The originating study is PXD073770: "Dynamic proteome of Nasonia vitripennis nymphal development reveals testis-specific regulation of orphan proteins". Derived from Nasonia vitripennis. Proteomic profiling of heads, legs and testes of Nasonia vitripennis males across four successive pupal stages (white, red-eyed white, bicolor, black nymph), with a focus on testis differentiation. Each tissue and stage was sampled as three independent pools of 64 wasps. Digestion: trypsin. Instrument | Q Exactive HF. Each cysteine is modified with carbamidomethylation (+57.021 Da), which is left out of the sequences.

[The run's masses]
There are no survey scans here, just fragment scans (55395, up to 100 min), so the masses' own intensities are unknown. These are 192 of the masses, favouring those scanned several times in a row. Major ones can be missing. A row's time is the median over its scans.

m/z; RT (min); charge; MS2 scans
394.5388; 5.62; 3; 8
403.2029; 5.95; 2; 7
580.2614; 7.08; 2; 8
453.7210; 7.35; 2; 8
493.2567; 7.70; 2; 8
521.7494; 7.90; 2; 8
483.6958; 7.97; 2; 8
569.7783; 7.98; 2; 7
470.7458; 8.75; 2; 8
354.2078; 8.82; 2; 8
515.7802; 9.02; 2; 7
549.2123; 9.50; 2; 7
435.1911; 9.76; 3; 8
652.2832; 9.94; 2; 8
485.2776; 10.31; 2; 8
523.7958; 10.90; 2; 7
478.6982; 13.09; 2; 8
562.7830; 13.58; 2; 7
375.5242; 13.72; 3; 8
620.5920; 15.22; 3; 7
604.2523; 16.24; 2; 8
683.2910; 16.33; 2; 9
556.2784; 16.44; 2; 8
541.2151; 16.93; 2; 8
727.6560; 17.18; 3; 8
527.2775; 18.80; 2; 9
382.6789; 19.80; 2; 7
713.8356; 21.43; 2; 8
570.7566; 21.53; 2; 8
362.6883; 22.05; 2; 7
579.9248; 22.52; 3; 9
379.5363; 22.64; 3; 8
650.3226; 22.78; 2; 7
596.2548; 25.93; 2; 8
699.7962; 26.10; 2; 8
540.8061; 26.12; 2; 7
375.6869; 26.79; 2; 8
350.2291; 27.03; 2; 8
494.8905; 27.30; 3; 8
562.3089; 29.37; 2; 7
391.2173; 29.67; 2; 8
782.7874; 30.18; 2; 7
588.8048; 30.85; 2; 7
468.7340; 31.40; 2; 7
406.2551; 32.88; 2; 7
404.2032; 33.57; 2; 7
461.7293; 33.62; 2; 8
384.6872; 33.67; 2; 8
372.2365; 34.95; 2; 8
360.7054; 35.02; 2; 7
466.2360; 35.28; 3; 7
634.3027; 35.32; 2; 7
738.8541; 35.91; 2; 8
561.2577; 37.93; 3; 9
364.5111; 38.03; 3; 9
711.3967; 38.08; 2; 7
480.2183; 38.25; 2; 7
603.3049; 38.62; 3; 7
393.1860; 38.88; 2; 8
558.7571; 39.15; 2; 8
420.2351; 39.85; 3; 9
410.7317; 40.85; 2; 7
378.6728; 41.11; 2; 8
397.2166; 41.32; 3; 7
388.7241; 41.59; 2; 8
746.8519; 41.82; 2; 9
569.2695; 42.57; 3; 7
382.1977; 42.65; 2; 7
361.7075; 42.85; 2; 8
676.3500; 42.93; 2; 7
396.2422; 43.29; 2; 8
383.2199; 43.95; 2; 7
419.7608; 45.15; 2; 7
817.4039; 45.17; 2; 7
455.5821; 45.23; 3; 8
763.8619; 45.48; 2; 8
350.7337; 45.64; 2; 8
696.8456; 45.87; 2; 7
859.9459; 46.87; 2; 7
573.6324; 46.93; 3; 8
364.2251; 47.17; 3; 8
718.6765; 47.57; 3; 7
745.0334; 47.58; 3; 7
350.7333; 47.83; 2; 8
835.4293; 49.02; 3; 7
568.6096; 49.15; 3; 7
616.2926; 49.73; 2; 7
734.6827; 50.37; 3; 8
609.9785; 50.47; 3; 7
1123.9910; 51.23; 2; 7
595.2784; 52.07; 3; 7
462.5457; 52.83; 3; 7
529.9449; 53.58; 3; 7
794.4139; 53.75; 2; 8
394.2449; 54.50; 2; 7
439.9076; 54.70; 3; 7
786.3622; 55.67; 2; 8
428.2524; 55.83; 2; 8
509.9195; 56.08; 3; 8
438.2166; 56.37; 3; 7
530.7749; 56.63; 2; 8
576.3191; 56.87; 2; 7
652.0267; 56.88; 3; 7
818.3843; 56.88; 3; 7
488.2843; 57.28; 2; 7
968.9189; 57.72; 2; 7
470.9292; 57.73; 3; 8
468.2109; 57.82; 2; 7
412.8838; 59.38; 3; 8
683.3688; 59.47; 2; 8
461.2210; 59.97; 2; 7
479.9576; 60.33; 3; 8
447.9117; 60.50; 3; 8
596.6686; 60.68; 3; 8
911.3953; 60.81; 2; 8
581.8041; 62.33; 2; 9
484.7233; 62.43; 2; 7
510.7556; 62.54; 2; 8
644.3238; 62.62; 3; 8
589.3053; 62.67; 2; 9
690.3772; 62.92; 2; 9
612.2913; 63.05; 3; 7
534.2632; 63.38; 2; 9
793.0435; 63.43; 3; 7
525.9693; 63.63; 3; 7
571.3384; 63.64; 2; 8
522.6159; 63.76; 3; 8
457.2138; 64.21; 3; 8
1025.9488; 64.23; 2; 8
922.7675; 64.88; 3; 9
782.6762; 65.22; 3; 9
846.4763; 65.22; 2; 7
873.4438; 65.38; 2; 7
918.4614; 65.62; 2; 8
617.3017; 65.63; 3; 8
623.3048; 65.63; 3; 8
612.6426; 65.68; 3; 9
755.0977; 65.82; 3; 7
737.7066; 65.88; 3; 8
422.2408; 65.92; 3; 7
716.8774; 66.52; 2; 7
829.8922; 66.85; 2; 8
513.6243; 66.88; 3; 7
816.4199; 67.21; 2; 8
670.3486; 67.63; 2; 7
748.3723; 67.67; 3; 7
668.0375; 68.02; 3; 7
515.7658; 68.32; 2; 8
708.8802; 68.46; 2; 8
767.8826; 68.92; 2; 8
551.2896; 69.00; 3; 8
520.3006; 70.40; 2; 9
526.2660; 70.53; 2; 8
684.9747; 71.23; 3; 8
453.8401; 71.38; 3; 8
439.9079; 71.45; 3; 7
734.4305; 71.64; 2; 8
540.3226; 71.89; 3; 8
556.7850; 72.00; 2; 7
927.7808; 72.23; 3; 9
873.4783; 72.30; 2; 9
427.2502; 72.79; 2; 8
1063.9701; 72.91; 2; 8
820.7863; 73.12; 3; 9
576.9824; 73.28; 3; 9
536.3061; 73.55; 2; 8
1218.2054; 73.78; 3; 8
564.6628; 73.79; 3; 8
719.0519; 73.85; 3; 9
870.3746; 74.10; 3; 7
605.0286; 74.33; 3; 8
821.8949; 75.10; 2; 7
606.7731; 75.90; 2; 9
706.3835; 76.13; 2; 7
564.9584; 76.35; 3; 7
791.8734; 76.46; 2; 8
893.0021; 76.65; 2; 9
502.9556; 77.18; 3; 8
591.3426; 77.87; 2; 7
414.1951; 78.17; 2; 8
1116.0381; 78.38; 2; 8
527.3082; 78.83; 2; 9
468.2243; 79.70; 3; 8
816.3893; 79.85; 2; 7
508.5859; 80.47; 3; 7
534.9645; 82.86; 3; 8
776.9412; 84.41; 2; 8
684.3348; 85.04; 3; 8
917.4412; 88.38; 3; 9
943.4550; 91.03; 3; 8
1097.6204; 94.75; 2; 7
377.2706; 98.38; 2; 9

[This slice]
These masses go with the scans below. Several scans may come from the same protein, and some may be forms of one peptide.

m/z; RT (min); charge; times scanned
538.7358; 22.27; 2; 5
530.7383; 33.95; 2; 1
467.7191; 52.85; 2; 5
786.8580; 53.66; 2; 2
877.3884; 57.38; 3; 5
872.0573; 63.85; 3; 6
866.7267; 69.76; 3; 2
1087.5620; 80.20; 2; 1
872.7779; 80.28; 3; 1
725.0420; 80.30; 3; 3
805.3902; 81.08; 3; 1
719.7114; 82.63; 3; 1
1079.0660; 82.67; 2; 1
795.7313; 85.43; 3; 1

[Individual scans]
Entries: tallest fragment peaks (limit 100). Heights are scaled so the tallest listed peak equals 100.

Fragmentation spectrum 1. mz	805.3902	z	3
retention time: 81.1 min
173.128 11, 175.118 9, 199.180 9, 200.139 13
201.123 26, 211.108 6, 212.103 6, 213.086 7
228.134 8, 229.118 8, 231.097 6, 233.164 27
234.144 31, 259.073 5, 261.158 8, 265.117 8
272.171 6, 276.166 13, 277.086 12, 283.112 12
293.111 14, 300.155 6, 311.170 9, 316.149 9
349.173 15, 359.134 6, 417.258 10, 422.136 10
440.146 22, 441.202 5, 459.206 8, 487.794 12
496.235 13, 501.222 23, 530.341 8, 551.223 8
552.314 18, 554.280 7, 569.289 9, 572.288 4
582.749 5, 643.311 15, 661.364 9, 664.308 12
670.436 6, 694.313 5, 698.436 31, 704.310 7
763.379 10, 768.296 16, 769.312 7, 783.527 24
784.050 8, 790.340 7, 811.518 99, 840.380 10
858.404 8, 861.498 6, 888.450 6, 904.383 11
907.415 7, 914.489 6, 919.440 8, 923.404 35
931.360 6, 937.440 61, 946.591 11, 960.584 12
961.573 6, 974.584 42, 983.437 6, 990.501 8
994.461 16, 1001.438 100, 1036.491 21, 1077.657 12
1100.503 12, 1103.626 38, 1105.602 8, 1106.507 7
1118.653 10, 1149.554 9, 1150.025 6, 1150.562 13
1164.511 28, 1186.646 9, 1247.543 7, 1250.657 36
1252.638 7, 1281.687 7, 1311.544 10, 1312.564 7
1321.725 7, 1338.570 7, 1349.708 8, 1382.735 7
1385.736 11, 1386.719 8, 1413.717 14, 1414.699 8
What it could be:
1. FIRLPAIYEM(ox)YPNM(ox)FFDSK	almost certain, 99%
Annotation: 1001.44: y(8), 811.52: b(7), 937.44: y(8)-CH4SO, 974.58: b(8), 1103.63: b(9), 1250.66: b(10), 234.14: y(2), 698.44: b(6), 1164.51: y(9), 233.16: a(2), 783.53: a(7), 501.22: y(8) 2+, 440.15: int. YEM(ox), 552.31: b(9) 2+, 768.30: int. PNM(ox)FFD, 349.17: y(3), 643.31: y(5), 293.11: int. YE, 1413.72: b(11), 496.24: y(4), 487.79: b(8) 2+, 277.09: int. EM(ox), 1100.50: y(9)-CH4SO, 904.38: y(7), 946.59: a(8), 1311.54: y(10), 417.26: b(3), 422.14: int. YEM(ox)-H2O, 530.34: b(4), 261.16: b(2), 265.12: int. YE-CO, 1247.54: y(10)-CH4SO, 790.34: y(6), 983.44: y(8)-H2O, 212.10: int. PN, 670.44: a(6), 259.07: int. EM(ox)-H2O, 582.75: y(9) 2+

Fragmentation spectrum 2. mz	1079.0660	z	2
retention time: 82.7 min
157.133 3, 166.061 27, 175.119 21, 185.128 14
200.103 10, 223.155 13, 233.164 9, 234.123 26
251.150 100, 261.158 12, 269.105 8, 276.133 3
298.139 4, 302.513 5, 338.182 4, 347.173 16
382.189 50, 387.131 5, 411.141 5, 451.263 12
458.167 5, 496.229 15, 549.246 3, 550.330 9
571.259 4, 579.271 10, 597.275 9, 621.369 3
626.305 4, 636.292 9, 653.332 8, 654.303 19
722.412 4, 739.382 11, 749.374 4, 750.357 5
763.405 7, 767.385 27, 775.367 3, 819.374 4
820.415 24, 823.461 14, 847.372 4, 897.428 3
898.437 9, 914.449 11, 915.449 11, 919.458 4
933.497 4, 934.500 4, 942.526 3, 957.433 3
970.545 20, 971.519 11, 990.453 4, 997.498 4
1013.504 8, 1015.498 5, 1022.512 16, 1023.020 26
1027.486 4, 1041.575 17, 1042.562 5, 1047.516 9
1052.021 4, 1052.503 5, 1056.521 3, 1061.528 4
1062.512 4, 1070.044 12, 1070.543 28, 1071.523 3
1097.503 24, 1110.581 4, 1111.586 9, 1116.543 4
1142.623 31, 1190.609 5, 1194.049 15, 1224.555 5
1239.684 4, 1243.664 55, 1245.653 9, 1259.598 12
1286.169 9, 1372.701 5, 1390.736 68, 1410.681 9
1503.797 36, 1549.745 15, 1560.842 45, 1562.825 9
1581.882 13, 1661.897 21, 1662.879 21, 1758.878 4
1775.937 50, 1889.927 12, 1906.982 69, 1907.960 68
What it could be:
1. IHMNTGLFTTAFTTAVLYR	almost certain, 99%
Annotation: 251.15: b(2), 1906.98: y(17), 1390.74: y(12), 1243.66: y(11), 382.19: b(3), 1775.94: y(16), 1560.84: y(14), 1503.80: y(13), 1142.62: y(10), 1070.54: parent-NH3 2+, 767.39: b(7), 1023.02: y(18) 2+ isotope, 1661.90: y(15), 175.12: y(1), 970.55: y(8), 654.30: b(6), 1041.58: y(9), 1022.51: y(18) 2+, 496.23: b(4), 823.46: y(7), 223.16: a(2), 451.26: y(3), 1889.93: y(17)-NH3, 261.16: int. LF, 1070.04: parent-H2O 2+, 915.45: b(8) isotope, 914.45: b(8), 579.27: b(5)-H2O, 597.28: b(5), 550.33: y(4), 636.29: b(6)-H2O, 233.16: int. LF-CO, 1013.50: y(18)-H2O 2+, 269.11: int. HM, 750.36: b(7)-NH3, 1015.50: b(9), 1372.70: y(12)-H2O, 722.41: y(6), 1758.88: y(16)-NH3, 997.50: b(9)-H2O, 749.37: b(7)-H2O, 338.18: y(2), 1116.54: b(10), 626.31: a(6), 621.37: y(5), 897.43: b(8)-NH3

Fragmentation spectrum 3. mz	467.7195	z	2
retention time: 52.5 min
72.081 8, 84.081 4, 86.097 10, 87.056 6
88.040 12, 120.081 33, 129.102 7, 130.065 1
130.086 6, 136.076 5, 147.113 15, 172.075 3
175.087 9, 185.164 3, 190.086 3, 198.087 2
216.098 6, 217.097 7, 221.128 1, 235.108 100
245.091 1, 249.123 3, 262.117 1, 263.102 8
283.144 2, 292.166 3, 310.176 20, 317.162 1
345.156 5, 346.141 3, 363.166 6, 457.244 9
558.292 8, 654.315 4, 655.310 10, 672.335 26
What it could be:
1. DFNTFYK	almost certain, 99%
Annotation: 235.11: a(2), 120.08: imm. F, 672.34: y(5), 310.18: y(2), 147.11: y(1), 88.04: a(1), 655.31: y(5)-NH3, 457.24: y(3), 558.29: y(4), 263.10: b(2), 129.10: y(1)-H2O, 363.17: int. FNT, 130.09: y(1)-NH3, 216.10: int. NT, 87.06: imm. N, 345.16: int. FNT-H2O, 136.08: imm. Y, 84.08: imm. K-NH3, 249.12: int. TF, 292.17: y(2)-H2O, 198.09: int. NT-H2O, 262.12: int. FN, 221.13: int. TF-CO, 245.09: b(2)-H2O

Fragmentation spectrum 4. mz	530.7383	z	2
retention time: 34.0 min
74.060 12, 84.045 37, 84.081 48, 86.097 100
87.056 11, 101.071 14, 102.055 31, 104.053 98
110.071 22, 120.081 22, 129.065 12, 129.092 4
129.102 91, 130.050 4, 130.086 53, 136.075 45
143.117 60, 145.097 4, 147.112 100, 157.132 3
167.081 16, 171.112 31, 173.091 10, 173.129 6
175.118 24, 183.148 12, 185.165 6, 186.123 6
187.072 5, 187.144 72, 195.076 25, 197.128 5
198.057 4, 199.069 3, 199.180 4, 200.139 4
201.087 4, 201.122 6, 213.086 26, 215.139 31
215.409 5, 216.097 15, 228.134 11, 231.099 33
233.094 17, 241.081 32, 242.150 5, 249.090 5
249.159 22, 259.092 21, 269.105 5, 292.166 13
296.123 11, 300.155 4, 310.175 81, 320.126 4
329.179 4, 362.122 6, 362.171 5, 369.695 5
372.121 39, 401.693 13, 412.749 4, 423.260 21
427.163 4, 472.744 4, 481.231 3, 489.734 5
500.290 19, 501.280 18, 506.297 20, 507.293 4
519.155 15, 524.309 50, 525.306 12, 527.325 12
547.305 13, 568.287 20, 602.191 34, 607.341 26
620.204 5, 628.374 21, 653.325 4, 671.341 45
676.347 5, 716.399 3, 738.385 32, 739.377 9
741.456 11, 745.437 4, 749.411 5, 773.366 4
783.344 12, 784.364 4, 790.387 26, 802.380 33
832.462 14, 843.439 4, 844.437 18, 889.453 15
What it could be:
1. EEMM(ox)TLYK	almost certain, 99%
Annotation: 86.10: imm. L/I, 147.11: y(1), 104.05: imm. M, 129.10: y(1)-H2O, 310.18: y(2), 187.14: int. TL-CO, 130.09: y(1)-NH3, 524.31: y(4), 84.08: imm. K-NH3, 671.34: y(5), 136.08: imm. Y, 372.12: b(3)-H2O, 84.05: imm. E-H2O, 231.10: a(2), 802.38: y(6), 738.39: y(6)-CH4SO, 241.08: b(2)-H2O, 215.14: int. TL, 102.06: a(1), 607.34: y(5)-CH4SO, 423.26: y(3), 259.09: b(2), 506.30: y(4)-H2O, 519.16: b(4)-H2O, 292.17: y(2)-H2O, 401.69: y(6) 2+, 74.06: imm. T, 249.09: int. M(ox)T, 620.20: b(5)-H2O, 362.17: int. M(ox)TL, 197.13: int. TL-H2O, 369.70: y(6)-CH4SO 2+, 653.33: y(5)-H2O, 784.36: y(6)-H2O

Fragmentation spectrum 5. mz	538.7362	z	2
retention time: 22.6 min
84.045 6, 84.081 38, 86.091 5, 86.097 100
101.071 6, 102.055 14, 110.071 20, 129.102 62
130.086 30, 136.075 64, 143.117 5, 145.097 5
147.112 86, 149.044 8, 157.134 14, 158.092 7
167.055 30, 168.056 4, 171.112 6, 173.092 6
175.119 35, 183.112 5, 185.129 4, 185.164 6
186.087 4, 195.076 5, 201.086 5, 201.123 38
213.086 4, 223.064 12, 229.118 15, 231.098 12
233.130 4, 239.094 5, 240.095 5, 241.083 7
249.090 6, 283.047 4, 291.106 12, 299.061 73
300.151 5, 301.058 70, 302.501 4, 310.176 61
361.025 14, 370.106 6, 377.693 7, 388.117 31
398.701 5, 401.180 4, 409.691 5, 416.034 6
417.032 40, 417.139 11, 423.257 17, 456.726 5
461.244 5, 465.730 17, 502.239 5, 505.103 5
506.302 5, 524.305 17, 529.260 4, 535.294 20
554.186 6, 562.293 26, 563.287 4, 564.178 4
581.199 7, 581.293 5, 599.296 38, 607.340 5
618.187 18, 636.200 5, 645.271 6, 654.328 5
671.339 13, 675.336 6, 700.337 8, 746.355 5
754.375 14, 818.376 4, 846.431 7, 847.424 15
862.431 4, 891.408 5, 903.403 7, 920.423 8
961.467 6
Against scan 4, the neutral mass is about 16.00 Da heavier. Shared peaks include scan 4's y(1), y(2), y(3), y(4) and y(5). Shifted by that mass, divided by the ion's charge: scan 4's y(6) to 818.38, y(6) 2+ to 409.69.
What it could be:
1. EEM(ox)M(ox)TLYK	almost certain, 99%
Annotation: 86.10: imm. L/I, 147.11: y(1), 136.08: imm. Y, 129.10: y(1)-H2O, 310.18: y(2), 84.08: imm. K-NH3, 388.12: b(3)-H2O, 130.09: y(1)-NH3, 423.26: y(3), 524.31: y(4), 754.38: y(6)-CH4SO, 102.06: a(1), 671.34: y(5), 231.10: a(2), 377.69: y(6)-CH4SO 2+, 241.08: b(2)-H2O, 84.05: imm. E-H2O, 636.20: b(5)-H2O, 506.30: y(4)-H2O, 409.69: y(6) 2+, 607.34: y(5)-CH4SO, 818.38: y(6), 401.18: y(6)-NH3 2+

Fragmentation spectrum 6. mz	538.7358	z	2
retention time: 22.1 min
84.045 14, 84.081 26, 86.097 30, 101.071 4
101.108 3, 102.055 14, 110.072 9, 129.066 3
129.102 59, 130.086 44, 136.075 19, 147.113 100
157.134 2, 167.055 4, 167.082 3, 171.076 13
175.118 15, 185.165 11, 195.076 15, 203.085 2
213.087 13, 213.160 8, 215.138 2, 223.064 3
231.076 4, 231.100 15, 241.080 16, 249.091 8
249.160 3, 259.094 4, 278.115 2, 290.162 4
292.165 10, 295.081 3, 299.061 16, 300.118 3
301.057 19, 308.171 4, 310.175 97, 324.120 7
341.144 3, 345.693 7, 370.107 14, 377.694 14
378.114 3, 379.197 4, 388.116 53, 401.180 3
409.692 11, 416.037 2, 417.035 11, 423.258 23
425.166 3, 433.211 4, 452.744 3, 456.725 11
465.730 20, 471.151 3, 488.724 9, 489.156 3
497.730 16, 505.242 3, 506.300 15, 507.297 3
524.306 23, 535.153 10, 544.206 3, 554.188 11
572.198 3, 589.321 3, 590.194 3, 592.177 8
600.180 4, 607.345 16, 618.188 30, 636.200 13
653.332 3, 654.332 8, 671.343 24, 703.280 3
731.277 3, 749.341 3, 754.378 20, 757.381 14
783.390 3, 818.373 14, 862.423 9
Same precursor as scan 5. Recurring here: scan 5's y(1), y(2), y(3), y(4), y(5), y(6) and y(6) 2+.
What it could be:
1. EEM(ox)M(ox)TLYK	almost certain, 99%
Annotation: 147.11: y(1), 310.18: y(2), 129.10: y(1)-H2O, 388.12: b(3)-H2O, 130.09: y(1)-NH3, 86.10: imm. L/I, 84.08: imm. K-NH3, 671.34: y(5), 524.31: y(4), 423.26: y(3), 754.38: y(6)-CH4SO, 136.08: imm. Y, 241.08: b(2)-H2O, 607.35: y(5)-CH4SO, 506.30: y(4)-H2O, 231.10: a(2), 377.69: y(6)-CH4SO 2+, 818.37: y(6), 102.06: a(1), 84.05: imm. E-H2O, 636.20: b(5)-H2O, 409.69: y(6) 2+, 535.15: b(4)-H2O, 292.17: y(2)-H2O, 249.09: int. M(ox)T, 259.09: b(2), 653.33: y(5)-H2O, 401.18: y(6)-NH3 2+, 101.11: imm. K, 215.14: int. TL

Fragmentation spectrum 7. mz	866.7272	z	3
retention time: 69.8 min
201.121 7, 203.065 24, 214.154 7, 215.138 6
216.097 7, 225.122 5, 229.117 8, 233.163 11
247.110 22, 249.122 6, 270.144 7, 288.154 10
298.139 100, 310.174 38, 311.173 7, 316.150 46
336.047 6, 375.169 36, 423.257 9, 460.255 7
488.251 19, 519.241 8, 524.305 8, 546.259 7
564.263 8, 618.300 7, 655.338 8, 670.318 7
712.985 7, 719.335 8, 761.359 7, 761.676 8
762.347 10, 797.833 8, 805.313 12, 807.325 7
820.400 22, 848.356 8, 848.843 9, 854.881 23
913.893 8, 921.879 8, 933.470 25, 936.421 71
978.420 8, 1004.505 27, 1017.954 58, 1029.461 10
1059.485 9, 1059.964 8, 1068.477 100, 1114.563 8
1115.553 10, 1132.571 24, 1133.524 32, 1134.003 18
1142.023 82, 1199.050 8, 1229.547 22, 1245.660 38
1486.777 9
Against scan 5, the neutral mass is about 1521.70 Da heavier. Recurring here: that scan's y(2), y(3) and y(4).
What it could be:
1. DSIFTYYNQEHREEMMTLYK	almost certain, 99%
Annotation: 298.14: b(3)-H2O, 1068.48: y(16) 2+, 1142.02: y(17) 2+, 936.42: y(14) 2+, 1017.95: y(15) 2+, 316.15: b(3), 310.17: y(2), 203.07: b(2), 854.88: y(13) 2+, 288.15: a(3), 423.26: y(3), 1059.49: y(16)-H2O 2+, 564.26: b(5), 655.34: y(5), 761.68: y(17) 3+, 524.31: y(4), 1059.96: y(16)-NH3 2+, 201.12: int. SI, 546.26: b(5)-H2O, 249.12: int. FT, 215.14: int. TL

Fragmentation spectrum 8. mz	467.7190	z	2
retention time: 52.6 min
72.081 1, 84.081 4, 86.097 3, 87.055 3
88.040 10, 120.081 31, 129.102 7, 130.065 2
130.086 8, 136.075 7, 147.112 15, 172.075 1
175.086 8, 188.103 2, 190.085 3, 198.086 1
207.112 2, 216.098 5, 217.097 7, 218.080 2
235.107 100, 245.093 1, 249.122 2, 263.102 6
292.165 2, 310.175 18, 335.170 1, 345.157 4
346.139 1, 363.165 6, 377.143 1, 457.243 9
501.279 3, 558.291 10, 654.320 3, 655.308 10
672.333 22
Same precursor as scan 3 and at about the same time. Shared peaks include scan 3's b(2), y(1), y(2), y(3), y(4) and y(5).
What it could be:
1. DFNTFYK	almost certain, 99%
Annotation: 235.11: a(2), 120.08: imm. F, 672.33: y(5), 310.18: y(2), 147.11: y(1), 655.31: y(5)-NH3, 88.04: a(1), 558.29: y(4), 457.24: y(3), 130.09: y(1)-NH3, 129.10: y(1)-H2O, 136.08: imm. Y, 263.10: b(2), 363.17: int. FNT, 216.10: int. NT, 345.16: int. FNT-H2O, 84.08: imm. K-NH3, 87.06: imm. N, 654.32: y(5)-H2O, 249.12: int. TF, 292.17: y(2)-H2O, 188.10: int. NT-CO, 198.09: int. NT-H2O, 245.09: b(2)-H2O, 377.14: b(3)

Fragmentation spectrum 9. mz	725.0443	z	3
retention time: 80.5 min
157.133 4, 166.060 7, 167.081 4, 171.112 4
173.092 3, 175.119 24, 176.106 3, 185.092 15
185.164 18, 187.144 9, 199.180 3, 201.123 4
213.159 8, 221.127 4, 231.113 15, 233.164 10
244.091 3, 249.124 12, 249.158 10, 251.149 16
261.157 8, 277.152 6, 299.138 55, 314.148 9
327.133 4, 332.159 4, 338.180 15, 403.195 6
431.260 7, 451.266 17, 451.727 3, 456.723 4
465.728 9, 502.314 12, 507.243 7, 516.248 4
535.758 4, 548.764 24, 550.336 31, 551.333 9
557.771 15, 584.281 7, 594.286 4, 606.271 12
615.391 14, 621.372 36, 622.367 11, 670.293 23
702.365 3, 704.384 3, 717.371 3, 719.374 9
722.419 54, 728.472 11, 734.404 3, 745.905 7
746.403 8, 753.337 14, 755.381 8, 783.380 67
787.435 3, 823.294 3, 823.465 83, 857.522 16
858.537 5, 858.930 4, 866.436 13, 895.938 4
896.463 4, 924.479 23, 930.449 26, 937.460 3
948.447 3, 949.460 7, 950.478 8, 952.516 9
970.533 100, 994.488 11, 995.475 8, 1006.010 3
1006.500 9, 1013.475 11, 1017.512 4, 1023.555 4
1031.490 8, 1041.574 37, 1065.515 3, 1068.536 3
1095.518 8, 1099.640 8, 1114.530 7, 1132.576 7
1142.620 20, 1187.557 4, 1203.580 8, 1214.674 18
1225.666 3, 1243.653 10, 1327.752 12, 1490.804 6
Compared with scan 2, the neutral mass is about 15.99 Da heavier. Shared peaks include that scan's y(4), y(5), y(6), y(7), y(8), y(9), y(10) and y(11). Moved by the same mass: scan 2's b(6) to 670.29, b(7) to 783.38, b(8) to 930.45, b(9) to 1031.49.
What it could be:
1. IHM(ox)NTGLFTTAFTTAVLYR	almost certain, 99%
Annotation: 970.53: y(8), 823.47: y(7), 783.38: b(7), 722.42: y(6), 1041.57: y(9), 621.37: y(5), 550.34: y(4), 930.45: b(8), 175.12: y(1), 670.29: b(6), 1142.62: y(10), 185.16: int. VL-CO, 451.27: y(3), 251.15: b(2), 338.18: y(2), 557.77: b(10)-H2O 2+, 231.11: int. FT-H2O, 249.12: int. FT, 1013.48: b(9)-H2O, 1243.65: y(11), 249.16: int. LY-CO, 233.16: int. LF-CO, 952.52: y(8)-H2O, 719.37: parent-NH3 3+, 465.73: b(8) 2+, 1031.49: b(9), 755.38: a(7), 1203.58: b(11), 261.16: int. LF, 213.16: int. VL, 507.24: b(9)-H2O 2+, 1114.53: b(10)-H2O, 277.15: int. LY, 1023.56: y(9)-H2O, 171.11: int. GL, 221.13: int. FT-CO, 327.13: b(6)-NH3 2+, 516.25: b(9) 2+, 456.72: b(8)-H2O 2+, 173.09: int. TA, 1225.67: y(11)-H2O

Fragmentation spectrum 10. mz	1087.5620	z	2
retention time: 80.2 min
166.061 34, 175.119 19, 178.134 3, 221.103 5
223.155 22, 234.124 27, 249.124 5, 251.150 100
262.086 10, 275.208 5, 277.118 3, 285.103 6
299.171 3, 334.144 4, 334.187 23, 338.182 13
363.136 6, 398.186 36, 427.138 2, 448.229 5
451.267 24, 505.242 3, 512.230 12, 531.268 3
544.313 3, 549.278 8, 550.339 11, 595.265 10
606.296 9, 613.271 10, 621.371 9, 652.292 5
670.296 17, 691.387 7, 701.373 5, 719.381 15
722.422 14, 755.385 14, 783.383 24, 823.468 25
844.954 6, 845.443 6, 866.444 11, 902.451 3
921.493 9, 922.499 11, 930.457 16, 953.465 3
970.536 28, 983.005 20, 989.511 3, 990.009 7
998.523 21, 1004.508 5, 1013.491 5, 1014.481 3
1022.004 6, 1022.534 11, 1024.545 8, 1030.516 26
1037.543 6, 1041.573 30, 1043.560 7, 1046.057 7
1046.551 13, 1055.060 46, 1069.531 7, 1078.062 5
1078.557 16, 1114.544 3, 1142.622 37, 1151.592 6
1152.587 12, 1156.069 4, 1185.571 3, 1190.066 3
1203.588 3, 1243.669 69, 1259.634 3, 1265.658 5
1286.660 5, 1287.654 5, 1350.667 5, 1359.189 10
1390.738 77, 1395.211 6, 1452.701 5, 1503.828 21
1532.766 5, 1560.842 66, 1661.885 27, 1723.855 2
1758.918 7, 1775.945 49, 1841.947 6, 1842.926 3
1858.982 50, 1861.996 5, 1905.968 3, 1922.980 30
What it could be:
1. IHM(ox)NTGLFTTAFTTAVLYR as its M+1 isotope	almost certain, 99%
Annotation: 251.15: b(2), 1390.74: y(12), 1243.67: y(11), 1560.84: y(14), 1858.98: y(17)-CH4SO, 1775.95: y(16), 1055.06: parent-CH4SO 2+, 1142.62: y(10), 398.19: b(3), 1922.98: y(17), 1041.57: y(9), 970.54: y(8), 1661.89: y(15), 1030.52: y(18) 2+, 823.47: y(7), 451.27: y(3), 783.38: b(7), 334.19: b(3)-CH4SO, 223.16: a(2), 1503.83: y(13), 998.52: y(18)-CH4SO 2+, 175.12: y(1), 670.30: b(6), 930.46: b(8), 1078.56: parent-NH3 2+, 719.38: b(7)-CH4SO, 722.42: y(6), 755.39: a(7), 338.18: y(2), 512.23: b(4), 550.34: y(4), 595.27: b(5)-H2O, 613.27: b(5), 262.09: int. M(ox)N, 621.37: y(5), 606.30: b(6)-CH4SO, 549.28: b(5)-CH4SO, 1024.55: y(9)-NH3, 1758.92: y(16)-NH3, 363.14: int. M(ox)NT, 285.10: int. HM(ox), 1022.00: y(18)-NH3 2+, 1078.06: parent-H2O 2+, 1350.67: b(12), 652.29: b(6)-H2O, 1013.49: b(9)-H2O, 249.12: int. FT, 1287.65: b(12)-CH4SO isotope, 448.23: b(4)-CH4SO, 1286.66: b(12)-CH4SO, 1185.57: b(11)-H2O, 1203.59: b(11), 1114.54: b(10)-H2O, 1014.48: b(9)-NH3, 953.47: y(17)-NH3 2+, 902.45: a(8)

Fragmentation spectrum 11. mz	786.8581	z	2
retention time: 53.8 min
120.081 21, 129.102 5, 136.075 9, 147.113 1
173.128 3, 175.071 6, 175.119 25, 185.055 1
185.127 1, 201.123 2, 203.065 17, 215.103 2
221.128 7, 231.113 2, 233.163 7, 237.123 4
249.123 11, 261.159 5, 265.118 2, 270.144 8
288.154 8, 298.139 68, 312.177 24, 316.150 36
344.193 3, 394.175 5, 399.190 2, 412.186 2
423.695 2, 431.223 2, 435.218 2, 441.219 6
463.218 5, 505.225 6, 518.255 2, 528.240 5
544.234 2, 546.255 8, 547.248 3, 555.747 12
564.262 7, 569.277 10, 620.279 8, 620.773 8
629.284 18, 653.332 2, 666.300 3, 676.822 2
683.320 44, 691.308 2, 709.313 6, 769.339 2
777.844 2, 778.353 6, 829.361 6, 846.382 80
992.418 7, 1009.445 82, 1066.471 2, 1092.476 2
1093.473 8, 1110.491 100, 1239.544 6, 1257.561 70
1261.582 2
Against scan 7, this peptide measures about 1025.46 Da lighter. The peaks in common include scan 7's b(2), b(3) and b(5). Moved by the same mass, divided by the ion's charge: that scan's y(14) 2+ to 423.70 (y(6) 2+ here), y(15) 2+ to 505.23 (y(7) 2+ here), y(16) 2+ to 555.75 (y(8) 2+ here), y(17) 2+ to 629.28 (y(9) 2+ here).
What it could be:
1. DSIFTYYNQEHR	almost certain, 99%
Annotation: 1110.49: y(8), 1009.45: y(7), 846.38: y(6), 1257.56: y(9), 298.14: b(3)-H2O, 683.32: y(5), 316.15: b(3), 175.12: y(1), 312.18: y(2), 120.08: imm. F, 629.28: y(9) 2+, 203.07: b(2), 555.75: y(8) 2+, 249.12: int. FT, 569.28: y(4), 136.08: imm. Y, 546.26: b(5)-H2O, 288.15: a(3), 620.28: y(9)-H2O 2+, 1093.47: y(8)-NH3, 620.77: y(9)-NH3 2+, 233.16: int. IF-CO, 992.42: y(7)-NH3, 564.26: b(5), 221.13: int. FT-CO, 505.23: y(7) 2+, 1239.54: y(9)-H2O, 829.36: y(6)-NH3, 441.22: y(3), 709.31: b(6)-H2O, 175.07: a(2), 463.22: b(4), 261.16: int. IF, 394.18: int. FTY-H2O, 237.12: int. TY-CO, 173.13: int. SI-CO, 666.30: y(5)-NH3, 201.12: int. SI, 231.11: int. FT-H2O, 1092.48: y(8)-H2O, 777.84: parent-H2O 2+, 676.82: y(10)-H2O 2+, 423.70: y(6) 2+, 265.12: int. TY, 412.19: int. FTY, 185.06: b(2)-H2O

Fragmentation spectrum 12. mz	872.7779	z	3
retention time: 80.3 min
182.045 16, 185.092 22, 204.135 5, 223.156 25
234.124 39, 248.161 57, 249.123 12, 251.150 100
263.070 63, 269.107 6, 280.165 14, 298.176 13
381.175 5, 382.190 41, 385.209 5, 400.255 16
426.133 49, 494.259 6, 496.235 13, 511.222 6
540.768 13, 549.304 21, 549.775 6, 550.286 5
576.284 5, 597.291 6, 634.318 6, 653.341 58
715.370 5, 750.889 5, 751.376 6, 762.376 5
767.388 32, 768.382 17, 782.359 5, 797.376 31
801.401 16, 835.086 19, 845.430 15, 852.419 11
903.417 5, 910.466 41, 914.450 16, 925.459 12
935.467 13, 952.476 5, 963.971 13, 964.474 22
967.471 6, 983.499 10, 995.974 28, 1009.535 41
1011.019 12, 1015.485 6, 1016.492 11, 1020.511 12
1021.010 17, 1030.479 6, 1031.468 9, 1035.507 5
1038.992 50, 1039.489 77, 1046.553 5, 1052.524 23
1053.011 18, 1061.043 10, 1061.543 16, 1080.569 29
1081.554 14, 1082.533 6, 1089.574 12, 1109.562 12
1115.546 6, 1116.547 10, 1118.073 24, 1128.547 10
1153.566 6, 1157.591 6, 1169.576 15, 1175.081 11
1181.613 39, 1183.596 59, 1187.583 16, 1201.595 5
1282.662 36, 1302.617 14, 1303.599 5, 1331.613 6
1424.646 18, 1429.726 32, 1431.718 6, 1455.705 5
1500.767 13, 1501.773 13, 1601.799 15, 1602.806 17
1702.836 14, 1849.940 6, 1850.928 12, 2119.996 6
Compared with scan 2, this peptide measures about 459.19 Da heavier. The peaks in common include that scan's b(2), b(3), b(4), b(7), b(8), b(9) and b(10). Shifted by that mass: that scan's y(1) to 634.32 (y(5) here), y(2) to 797.38 (y(6) here), y(3) to 910.47 (y(7) here), y(4) to 1009.54 (y(8) here), y(5) to 1080.57 (y(9) here).
What it could be:
1. IHMNTGLFTTAFTTAVLYRDDTK	almost certain, 99%
Annotation: 251.15: b(2), 1183.60: y(21) 2+, 248.16: y(2), 1009.54: y(8), 910.47: y(7), 382.19: b(3), 1181.61: y(10), 1282.66: y(11), 1429.73: y(12), 767.39: b(7), 797.38: y(6), 1080.57: y(9), 223.16: a(2), 1118.07: y(20) 2+, 1052.52: y(19)-NH3 2+, 835.09: y(22) 3+, 1602.81: y(14) isotope, 801.40: y(14) 2+, 1061.54: b(19)-NH3 2+, 914.45: b(8), 1187.58: b(11), 845.43: b(16)-NH3 2+, 1601.80: y(14), 1169.58: b(11)-H2O, 1702.84: y(15), 1501.77: y(13) isotope, 496.24: b(4), 1500.77: y(13), 925.46: y(16) 2+, 1850.93: y(16) isotope, 249.12: int. FT, 1109.56: y(20)-NH3 2+, 1175.08: y(21)-NH3 2+, 1061.04: y(19) 2+, 983.50: b(18)-NH3 2+, 1116.55: b(10), 634.32: y(5), 597.29: b(5), 1015.49: b(9), 1849.94: y(16), 549.78: b(10)-H2O 2+, 269.11: int. HM, 715.37: y(12) 2+, 750.89: y(13) 2+

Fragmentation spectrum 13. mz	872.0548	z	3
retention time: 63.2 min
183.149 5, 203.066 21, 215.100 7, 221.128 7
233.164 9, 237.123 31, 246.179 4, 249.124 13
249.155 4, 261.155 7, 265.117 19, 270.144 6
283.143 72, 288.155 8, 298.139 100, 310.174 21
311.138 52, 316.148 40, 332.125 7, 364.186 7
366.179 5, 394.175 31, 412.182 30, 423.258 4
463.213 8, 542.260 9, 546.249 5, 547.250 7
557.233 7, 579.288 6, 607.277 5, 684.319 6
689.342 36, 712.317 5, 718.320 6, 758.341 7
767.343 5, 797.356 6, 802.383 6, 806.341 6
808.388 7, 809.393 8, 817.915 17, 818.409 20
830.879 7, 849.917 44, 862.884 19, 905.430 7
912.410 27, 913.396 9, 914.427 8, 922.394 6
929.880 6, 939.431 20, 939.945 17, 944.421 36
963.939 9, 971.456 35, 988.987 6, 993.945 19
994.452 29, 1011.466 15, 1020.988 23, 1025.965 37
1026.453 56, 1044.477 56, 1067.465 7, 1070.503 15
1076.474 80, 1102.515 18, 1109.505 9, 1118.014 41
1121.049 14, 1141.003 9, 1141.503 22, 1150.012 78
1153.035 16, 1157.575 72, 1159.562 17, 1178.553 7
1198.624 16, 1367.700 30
What it could be:
1. DSIFTYYNQEHREEMM(ox)TLYK	about even, 45%
2. DSIFTYYNQEHREEM(ox)MTLYK	about even, 45%
Annotation (best match): 298.14: b(3)-H2O, 1076.47: y(16) 2+, 1150.01: y(17) 2+, 1044.48: y(16)-CH4SO 2+, 1118.01: y(17)-CH4SO 2+, 316.15: b(3), 1025.97: y(15) 2+, 944.42: y(14) 2+, 394.18: int. FTY-H2O, 412.18: int. FTY, 994.45: y(15)-CH4SO 2+ isotope, 1141.50: y(17)-NH3 2+, 310.17: y(2), 203.07: b(2), 993.95: y(15)-CH4SO 2+, 862.88: y(13) 2+, 1141.00: y(17)-H2O 2+, 463.21: b(4), 288.16: a(3), 1067.47: y(16)-H2O 2+, 802.38: y(6), 797.36: y(12)-NH3 2+, 546.25: b(5)-H2O, 423.26: y(3)

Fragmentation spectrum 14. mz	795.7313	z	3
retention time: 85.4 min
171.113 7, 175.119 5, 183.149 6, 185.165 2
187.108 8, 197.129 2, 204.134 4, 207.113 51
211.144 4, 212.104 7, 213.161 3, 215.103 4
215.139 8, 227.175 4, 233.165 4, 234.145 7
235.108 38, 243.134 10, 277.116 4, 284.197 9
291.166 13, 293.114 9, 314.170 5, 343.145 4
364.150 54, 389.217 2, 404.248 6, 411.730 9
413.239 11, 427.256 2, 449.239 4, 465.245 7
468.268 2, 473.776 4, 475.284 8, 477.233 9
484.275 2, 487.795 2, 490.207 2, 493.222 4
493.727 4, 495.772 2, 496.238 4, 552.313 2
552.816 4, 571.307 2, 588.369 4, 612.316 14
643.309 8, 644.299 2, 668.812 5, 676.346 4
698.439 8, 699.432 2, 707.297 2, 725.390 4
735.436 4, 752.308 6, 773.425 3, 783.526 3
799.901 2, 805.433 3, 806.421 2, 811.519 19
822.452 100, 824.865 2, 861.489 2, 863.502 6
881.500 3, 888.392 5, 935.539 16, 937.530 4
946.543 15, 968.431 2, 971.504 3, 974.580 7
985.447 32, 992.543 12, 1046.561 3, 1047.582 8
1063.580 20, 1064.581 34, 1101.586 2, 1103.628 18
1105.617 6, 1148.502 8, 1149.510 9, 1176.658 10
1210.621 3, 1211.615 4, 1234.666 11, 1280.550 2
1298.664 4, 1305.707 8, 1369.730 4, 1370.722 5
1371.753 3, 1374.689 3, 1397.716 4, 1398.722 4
What it could be:
1. FIRLPAIYEMYPNMFFDSK as its M+3 isotope	almost certain, 99%
Annotation: 985.45: y(8), 811.52: b(7), 1103.63: b(9), 1234.67: b(10), 1149.51: y(9) isotope, 698.44: b(6), 643.31: y(5), 1148.50: y(9), 974.58: b(8), 234.15: y(2), 888.39: y(7), 1370.72: a(11) isotope, 493.73: y(8) 2+ isotope, 496.24: y(4), 1398.72: b(11) isotope, 1369.73: a(11), 233.17: a(2), 1397.72: b(11), 552.82: b(9) 2+ isotope, 493.22: y(8) 2+, 783.53: a(7), 487.80: b(8) 2+, 552.31: b(9) 2+, 968.43: y(8)-NH3

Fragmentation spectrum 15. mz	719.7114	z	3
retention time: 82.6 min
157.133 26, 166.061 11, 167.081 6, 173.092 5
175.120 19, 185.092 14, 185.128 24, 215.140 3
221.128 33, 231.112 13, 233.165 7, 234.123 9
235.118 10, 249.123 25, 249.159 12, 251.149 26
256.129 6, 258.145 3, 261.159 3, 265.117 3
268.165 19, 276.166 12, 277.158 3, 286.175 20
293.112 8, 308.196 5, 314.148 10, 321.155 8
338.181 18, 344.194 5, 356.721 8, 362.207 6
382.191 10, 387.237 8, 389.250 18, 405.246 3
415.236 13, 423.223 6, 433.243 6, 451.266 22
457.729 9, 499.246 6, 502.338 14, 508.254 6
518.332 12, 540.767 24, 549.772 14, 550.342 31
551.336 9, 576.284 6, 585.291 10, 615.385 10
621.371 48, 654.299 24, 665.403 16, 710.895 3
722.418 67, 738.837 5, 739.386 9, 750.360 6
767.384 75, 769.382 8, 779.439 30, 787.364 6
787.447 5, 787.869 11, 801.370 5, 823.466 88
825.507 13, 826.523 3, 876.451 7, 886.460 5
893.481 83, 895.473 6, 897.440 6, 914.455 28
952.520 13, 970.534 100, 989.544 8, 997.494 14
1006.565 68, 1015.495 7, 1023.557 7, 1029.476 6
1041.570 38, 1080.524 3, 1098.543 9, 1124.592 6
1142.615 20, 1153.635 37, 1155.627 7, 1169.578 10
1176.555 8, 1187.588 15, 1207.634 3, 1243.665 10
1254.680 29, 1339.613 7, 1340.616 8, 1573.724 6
The same neutral mass as scan 2, in a different charge state and at about the same time. Shared peaks include scan 2's y(3), y(5), y(6), y(7), y(8), y(9), y(10) and y(11).
What it could be:
1. IHMNTGLFTTAFTTAVLYR	almost certain, 99%
Annotation: 970.53: y(8), 823.47: y(7), 767.38: b(7), 722.42: y(6), 621.37: y(5), 1041.57: y(9), 221.13: int. FT-CO, 914.46: b(8), 251.15: b(2), 249.12: int. FT, 654.30: b(6), 451.27: y(3), 1142.62: y(10), 175.12: y(1), 338.18: y(2), 1187.59: b(11), 997.49: b(9)-H2O, 549.77: b(10)-H2O 2+, 231.11: int. FT-H2O, 952.52: y(8)-H2O, 1169.58: b(11)-H2O, 382.19: b(3), 585.29: b(11)-H2O 2+, 1243.67: y(11), 739.39: a(7), 1098.54: b(10)-H2O, 457.73: b(8) 2+, 321.16: y(2)-NH3, 1015.50: b(9), 233.17: int. LF-CO, 1023.56: y(9)-H2O, 499.25: b(9)-H2O 2+, 362.21: int. LFT, 750.36: b(7)-NH3, 508.25: b(9) 2+, 173.09: int. TA, 344.19: int. LFT-H2O, 886.46: a(8), 261.16: int. LF
Likely co-fragmented peptide: ALTFLNNYLLTR, 2+, precursor 719.91. Ions: 185.13: b(2), 276.17: y(2), 286.18: b(3), 389.25: y(3), 433.24: b(4), 779.44: y(6), 893.48: y(7), 1006.57: y(8), 1153.64: y(9), 1254.68: y(10)

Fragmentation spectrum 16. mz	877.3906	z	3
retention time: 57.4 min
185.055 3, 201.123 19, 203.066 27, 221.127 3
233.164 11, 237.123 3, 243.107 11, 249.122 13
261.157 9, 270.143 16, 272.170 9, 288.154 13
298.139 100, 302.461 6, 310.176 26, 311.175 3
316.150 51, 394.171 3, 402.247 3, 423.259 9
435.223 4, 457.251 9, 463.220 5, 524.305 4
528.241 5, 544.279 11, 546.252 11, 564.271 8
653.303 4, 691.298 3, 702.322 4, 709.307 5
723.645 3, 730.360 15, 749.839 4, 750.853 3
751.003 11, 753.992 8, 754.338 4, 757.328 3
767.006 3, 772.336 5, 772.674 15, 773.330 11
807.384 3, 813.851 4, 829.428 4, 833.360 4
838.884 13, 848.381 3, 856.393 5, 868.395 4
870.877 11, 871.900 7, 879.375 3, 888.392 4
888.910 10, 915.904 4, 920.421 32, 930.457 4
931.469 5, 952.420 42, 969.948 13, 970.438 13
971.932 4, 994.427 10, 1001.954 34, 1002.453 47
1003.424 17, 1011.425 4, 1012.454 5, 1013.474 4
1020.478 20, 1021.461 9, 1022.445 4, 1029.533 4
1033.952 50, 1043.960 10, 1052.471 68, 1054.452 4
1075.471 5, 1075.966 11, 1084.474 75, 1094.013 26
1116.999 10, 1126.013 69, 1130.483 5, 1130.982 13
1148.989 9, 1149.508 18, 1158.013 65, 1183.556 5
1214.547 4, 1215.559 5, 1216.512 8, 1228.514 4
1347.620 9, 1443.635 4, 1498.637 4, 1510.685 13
Compared with scan 7, this peptide measures about 31.99 Da heavier. Shared peaks include scan 7's b(2), b(3), b(5), y(2), y(3) and y(4). Moved by the same mass, divided by the ion's charge: that scan's y(13) 2+ to 870.88, y(14) 2+ to 952.42, y(15) 2+ to 1033.95, y(16) 2+ to 1084.47, y(17) 2+ to 1158.01.
What it could be:
1. DSIFTYYNQEHREEM(ox)M(ox)TLYK	almost certain, 99%
Annotation: 298.14: b(3)-H2O, 1084.47: y(16) 2+, 1126.01: y(17)-CH4SO 2+, 1052.47: y(16)-CH4SO 2+, 1158.01: y(17) 2+, 316.15: b(3), 1033.95: y(15) 2+, 1002.45: y(15)-CH4SO 2+ isotope, 952.42: y(14) 2+, 1001.95: y(15)-CH4SO 2+, 920.42: y(14)-CH4SO 2+, 203.07: b(2), 310.18: y(2), 201.12: int. SI, 1149.51: y(17)-NH3 2+, 249.12: int. FT, 838.88: y(13)-CH4SO 2+, 288.15: a(3), 243.11: int. NQ, 546.25: b(5)-H2O, 870.88: y(13) 2+, 1075.97: y(16)-NH3 2+, 233.16: int. IF-CO, 261.16: int. IF, 1148.99: y(17)-H2O 2+, 423.26: y(3), 564.27: b(5), 1215.56: y(9)-NH3, 1075.47: y(16)-H2O 2+, 709.31: b(6)-H2O, 463.22: b(4), 772.34: y(17) 3+, 1214.55: y(18) 2+, 833.36: b(13)-H2O 2+, 1498.64: y(11), 749.84: y(11) 2+, 435.22: a(4), 524.31: y(4), 813.85: y(12) 2+, 221.13: int. FT-CO, 185.06: b(2)-H2O, 691.30: b(11)-NH3 2+

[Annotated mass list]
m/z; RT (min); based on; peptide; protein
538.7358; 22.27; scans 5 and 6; EEM(ox)M(ox)TLYK; Uncharacterized protein (A0A7M7TCF4)
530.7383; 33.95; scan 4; EEMM(ox)TLYK; Uncharacterized protein (A0A7M7TCF4)
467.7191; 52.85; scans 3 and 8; DFNTFYK; Uncharacterized protein (A0A7M7TCF4)
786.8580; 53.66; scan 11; DSIFTYYNQEHR; Uncharacterized protein (A0A7M7TCF4)
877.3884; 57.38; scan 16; DSIFTYYNQEHREEM(ox)M(ox)TLYK; Uncharacterized protein (A0A7M7TCF4)
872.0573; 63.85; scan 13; DSIFTYYNQEHREEMM(ox)TLYK (site uncertain); Uncharacterized protein (A0A7M7TCF4)
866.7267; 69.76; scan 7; DSIFTYYNQEHREEMMTLYK; Uncharacterized protein (A0A7M7TCF4)
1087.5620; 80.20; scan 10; IHM(ox)NTGLFTTAFTTAVLYR as its M+1 isotope; Uncharacterized protein (A0A7M7TCF4)
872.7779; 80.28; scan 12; IHMNTGLFTTAFTTAVLYRDDTK; Uncharacterized protein (A0A7M7TCF4)
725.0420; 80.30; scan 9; IHM(ox)NTGLFTTAFTTAVLYR; Uncharacterized protein (A0A7M7TCF4)
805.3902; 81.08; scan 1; FIRLPAIYEM(ox)YPNM(ox)FFDSK; Uncharacterized protein (A0A7M7TCF4)
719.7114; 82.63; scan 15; IHMNTGLFTTAFTTAVLYR; Uncharacterized protein (A0A7M7TCF4)
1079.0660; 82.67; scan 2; IHMNTGLFTTAFTTAVLYR; Uncharacterized protein (A0A7M7TCF4)
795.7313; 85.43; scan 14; FIRLPAIYEMYPNMFFDSK as its M+3 isotope; Uncharacterized protein (A0A7M7TCF4)

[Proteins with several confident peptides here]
- Scans 1, 2, 3, 4, 5, 6, 7, 8, 9, 10, 11, 12, 13, 14, 15 and 16: 7 peptides of Uncharacterized protein (A0A7M7TCF4). These scans cover residues 102-121, 128-134 and 141-182 of its 782 residues.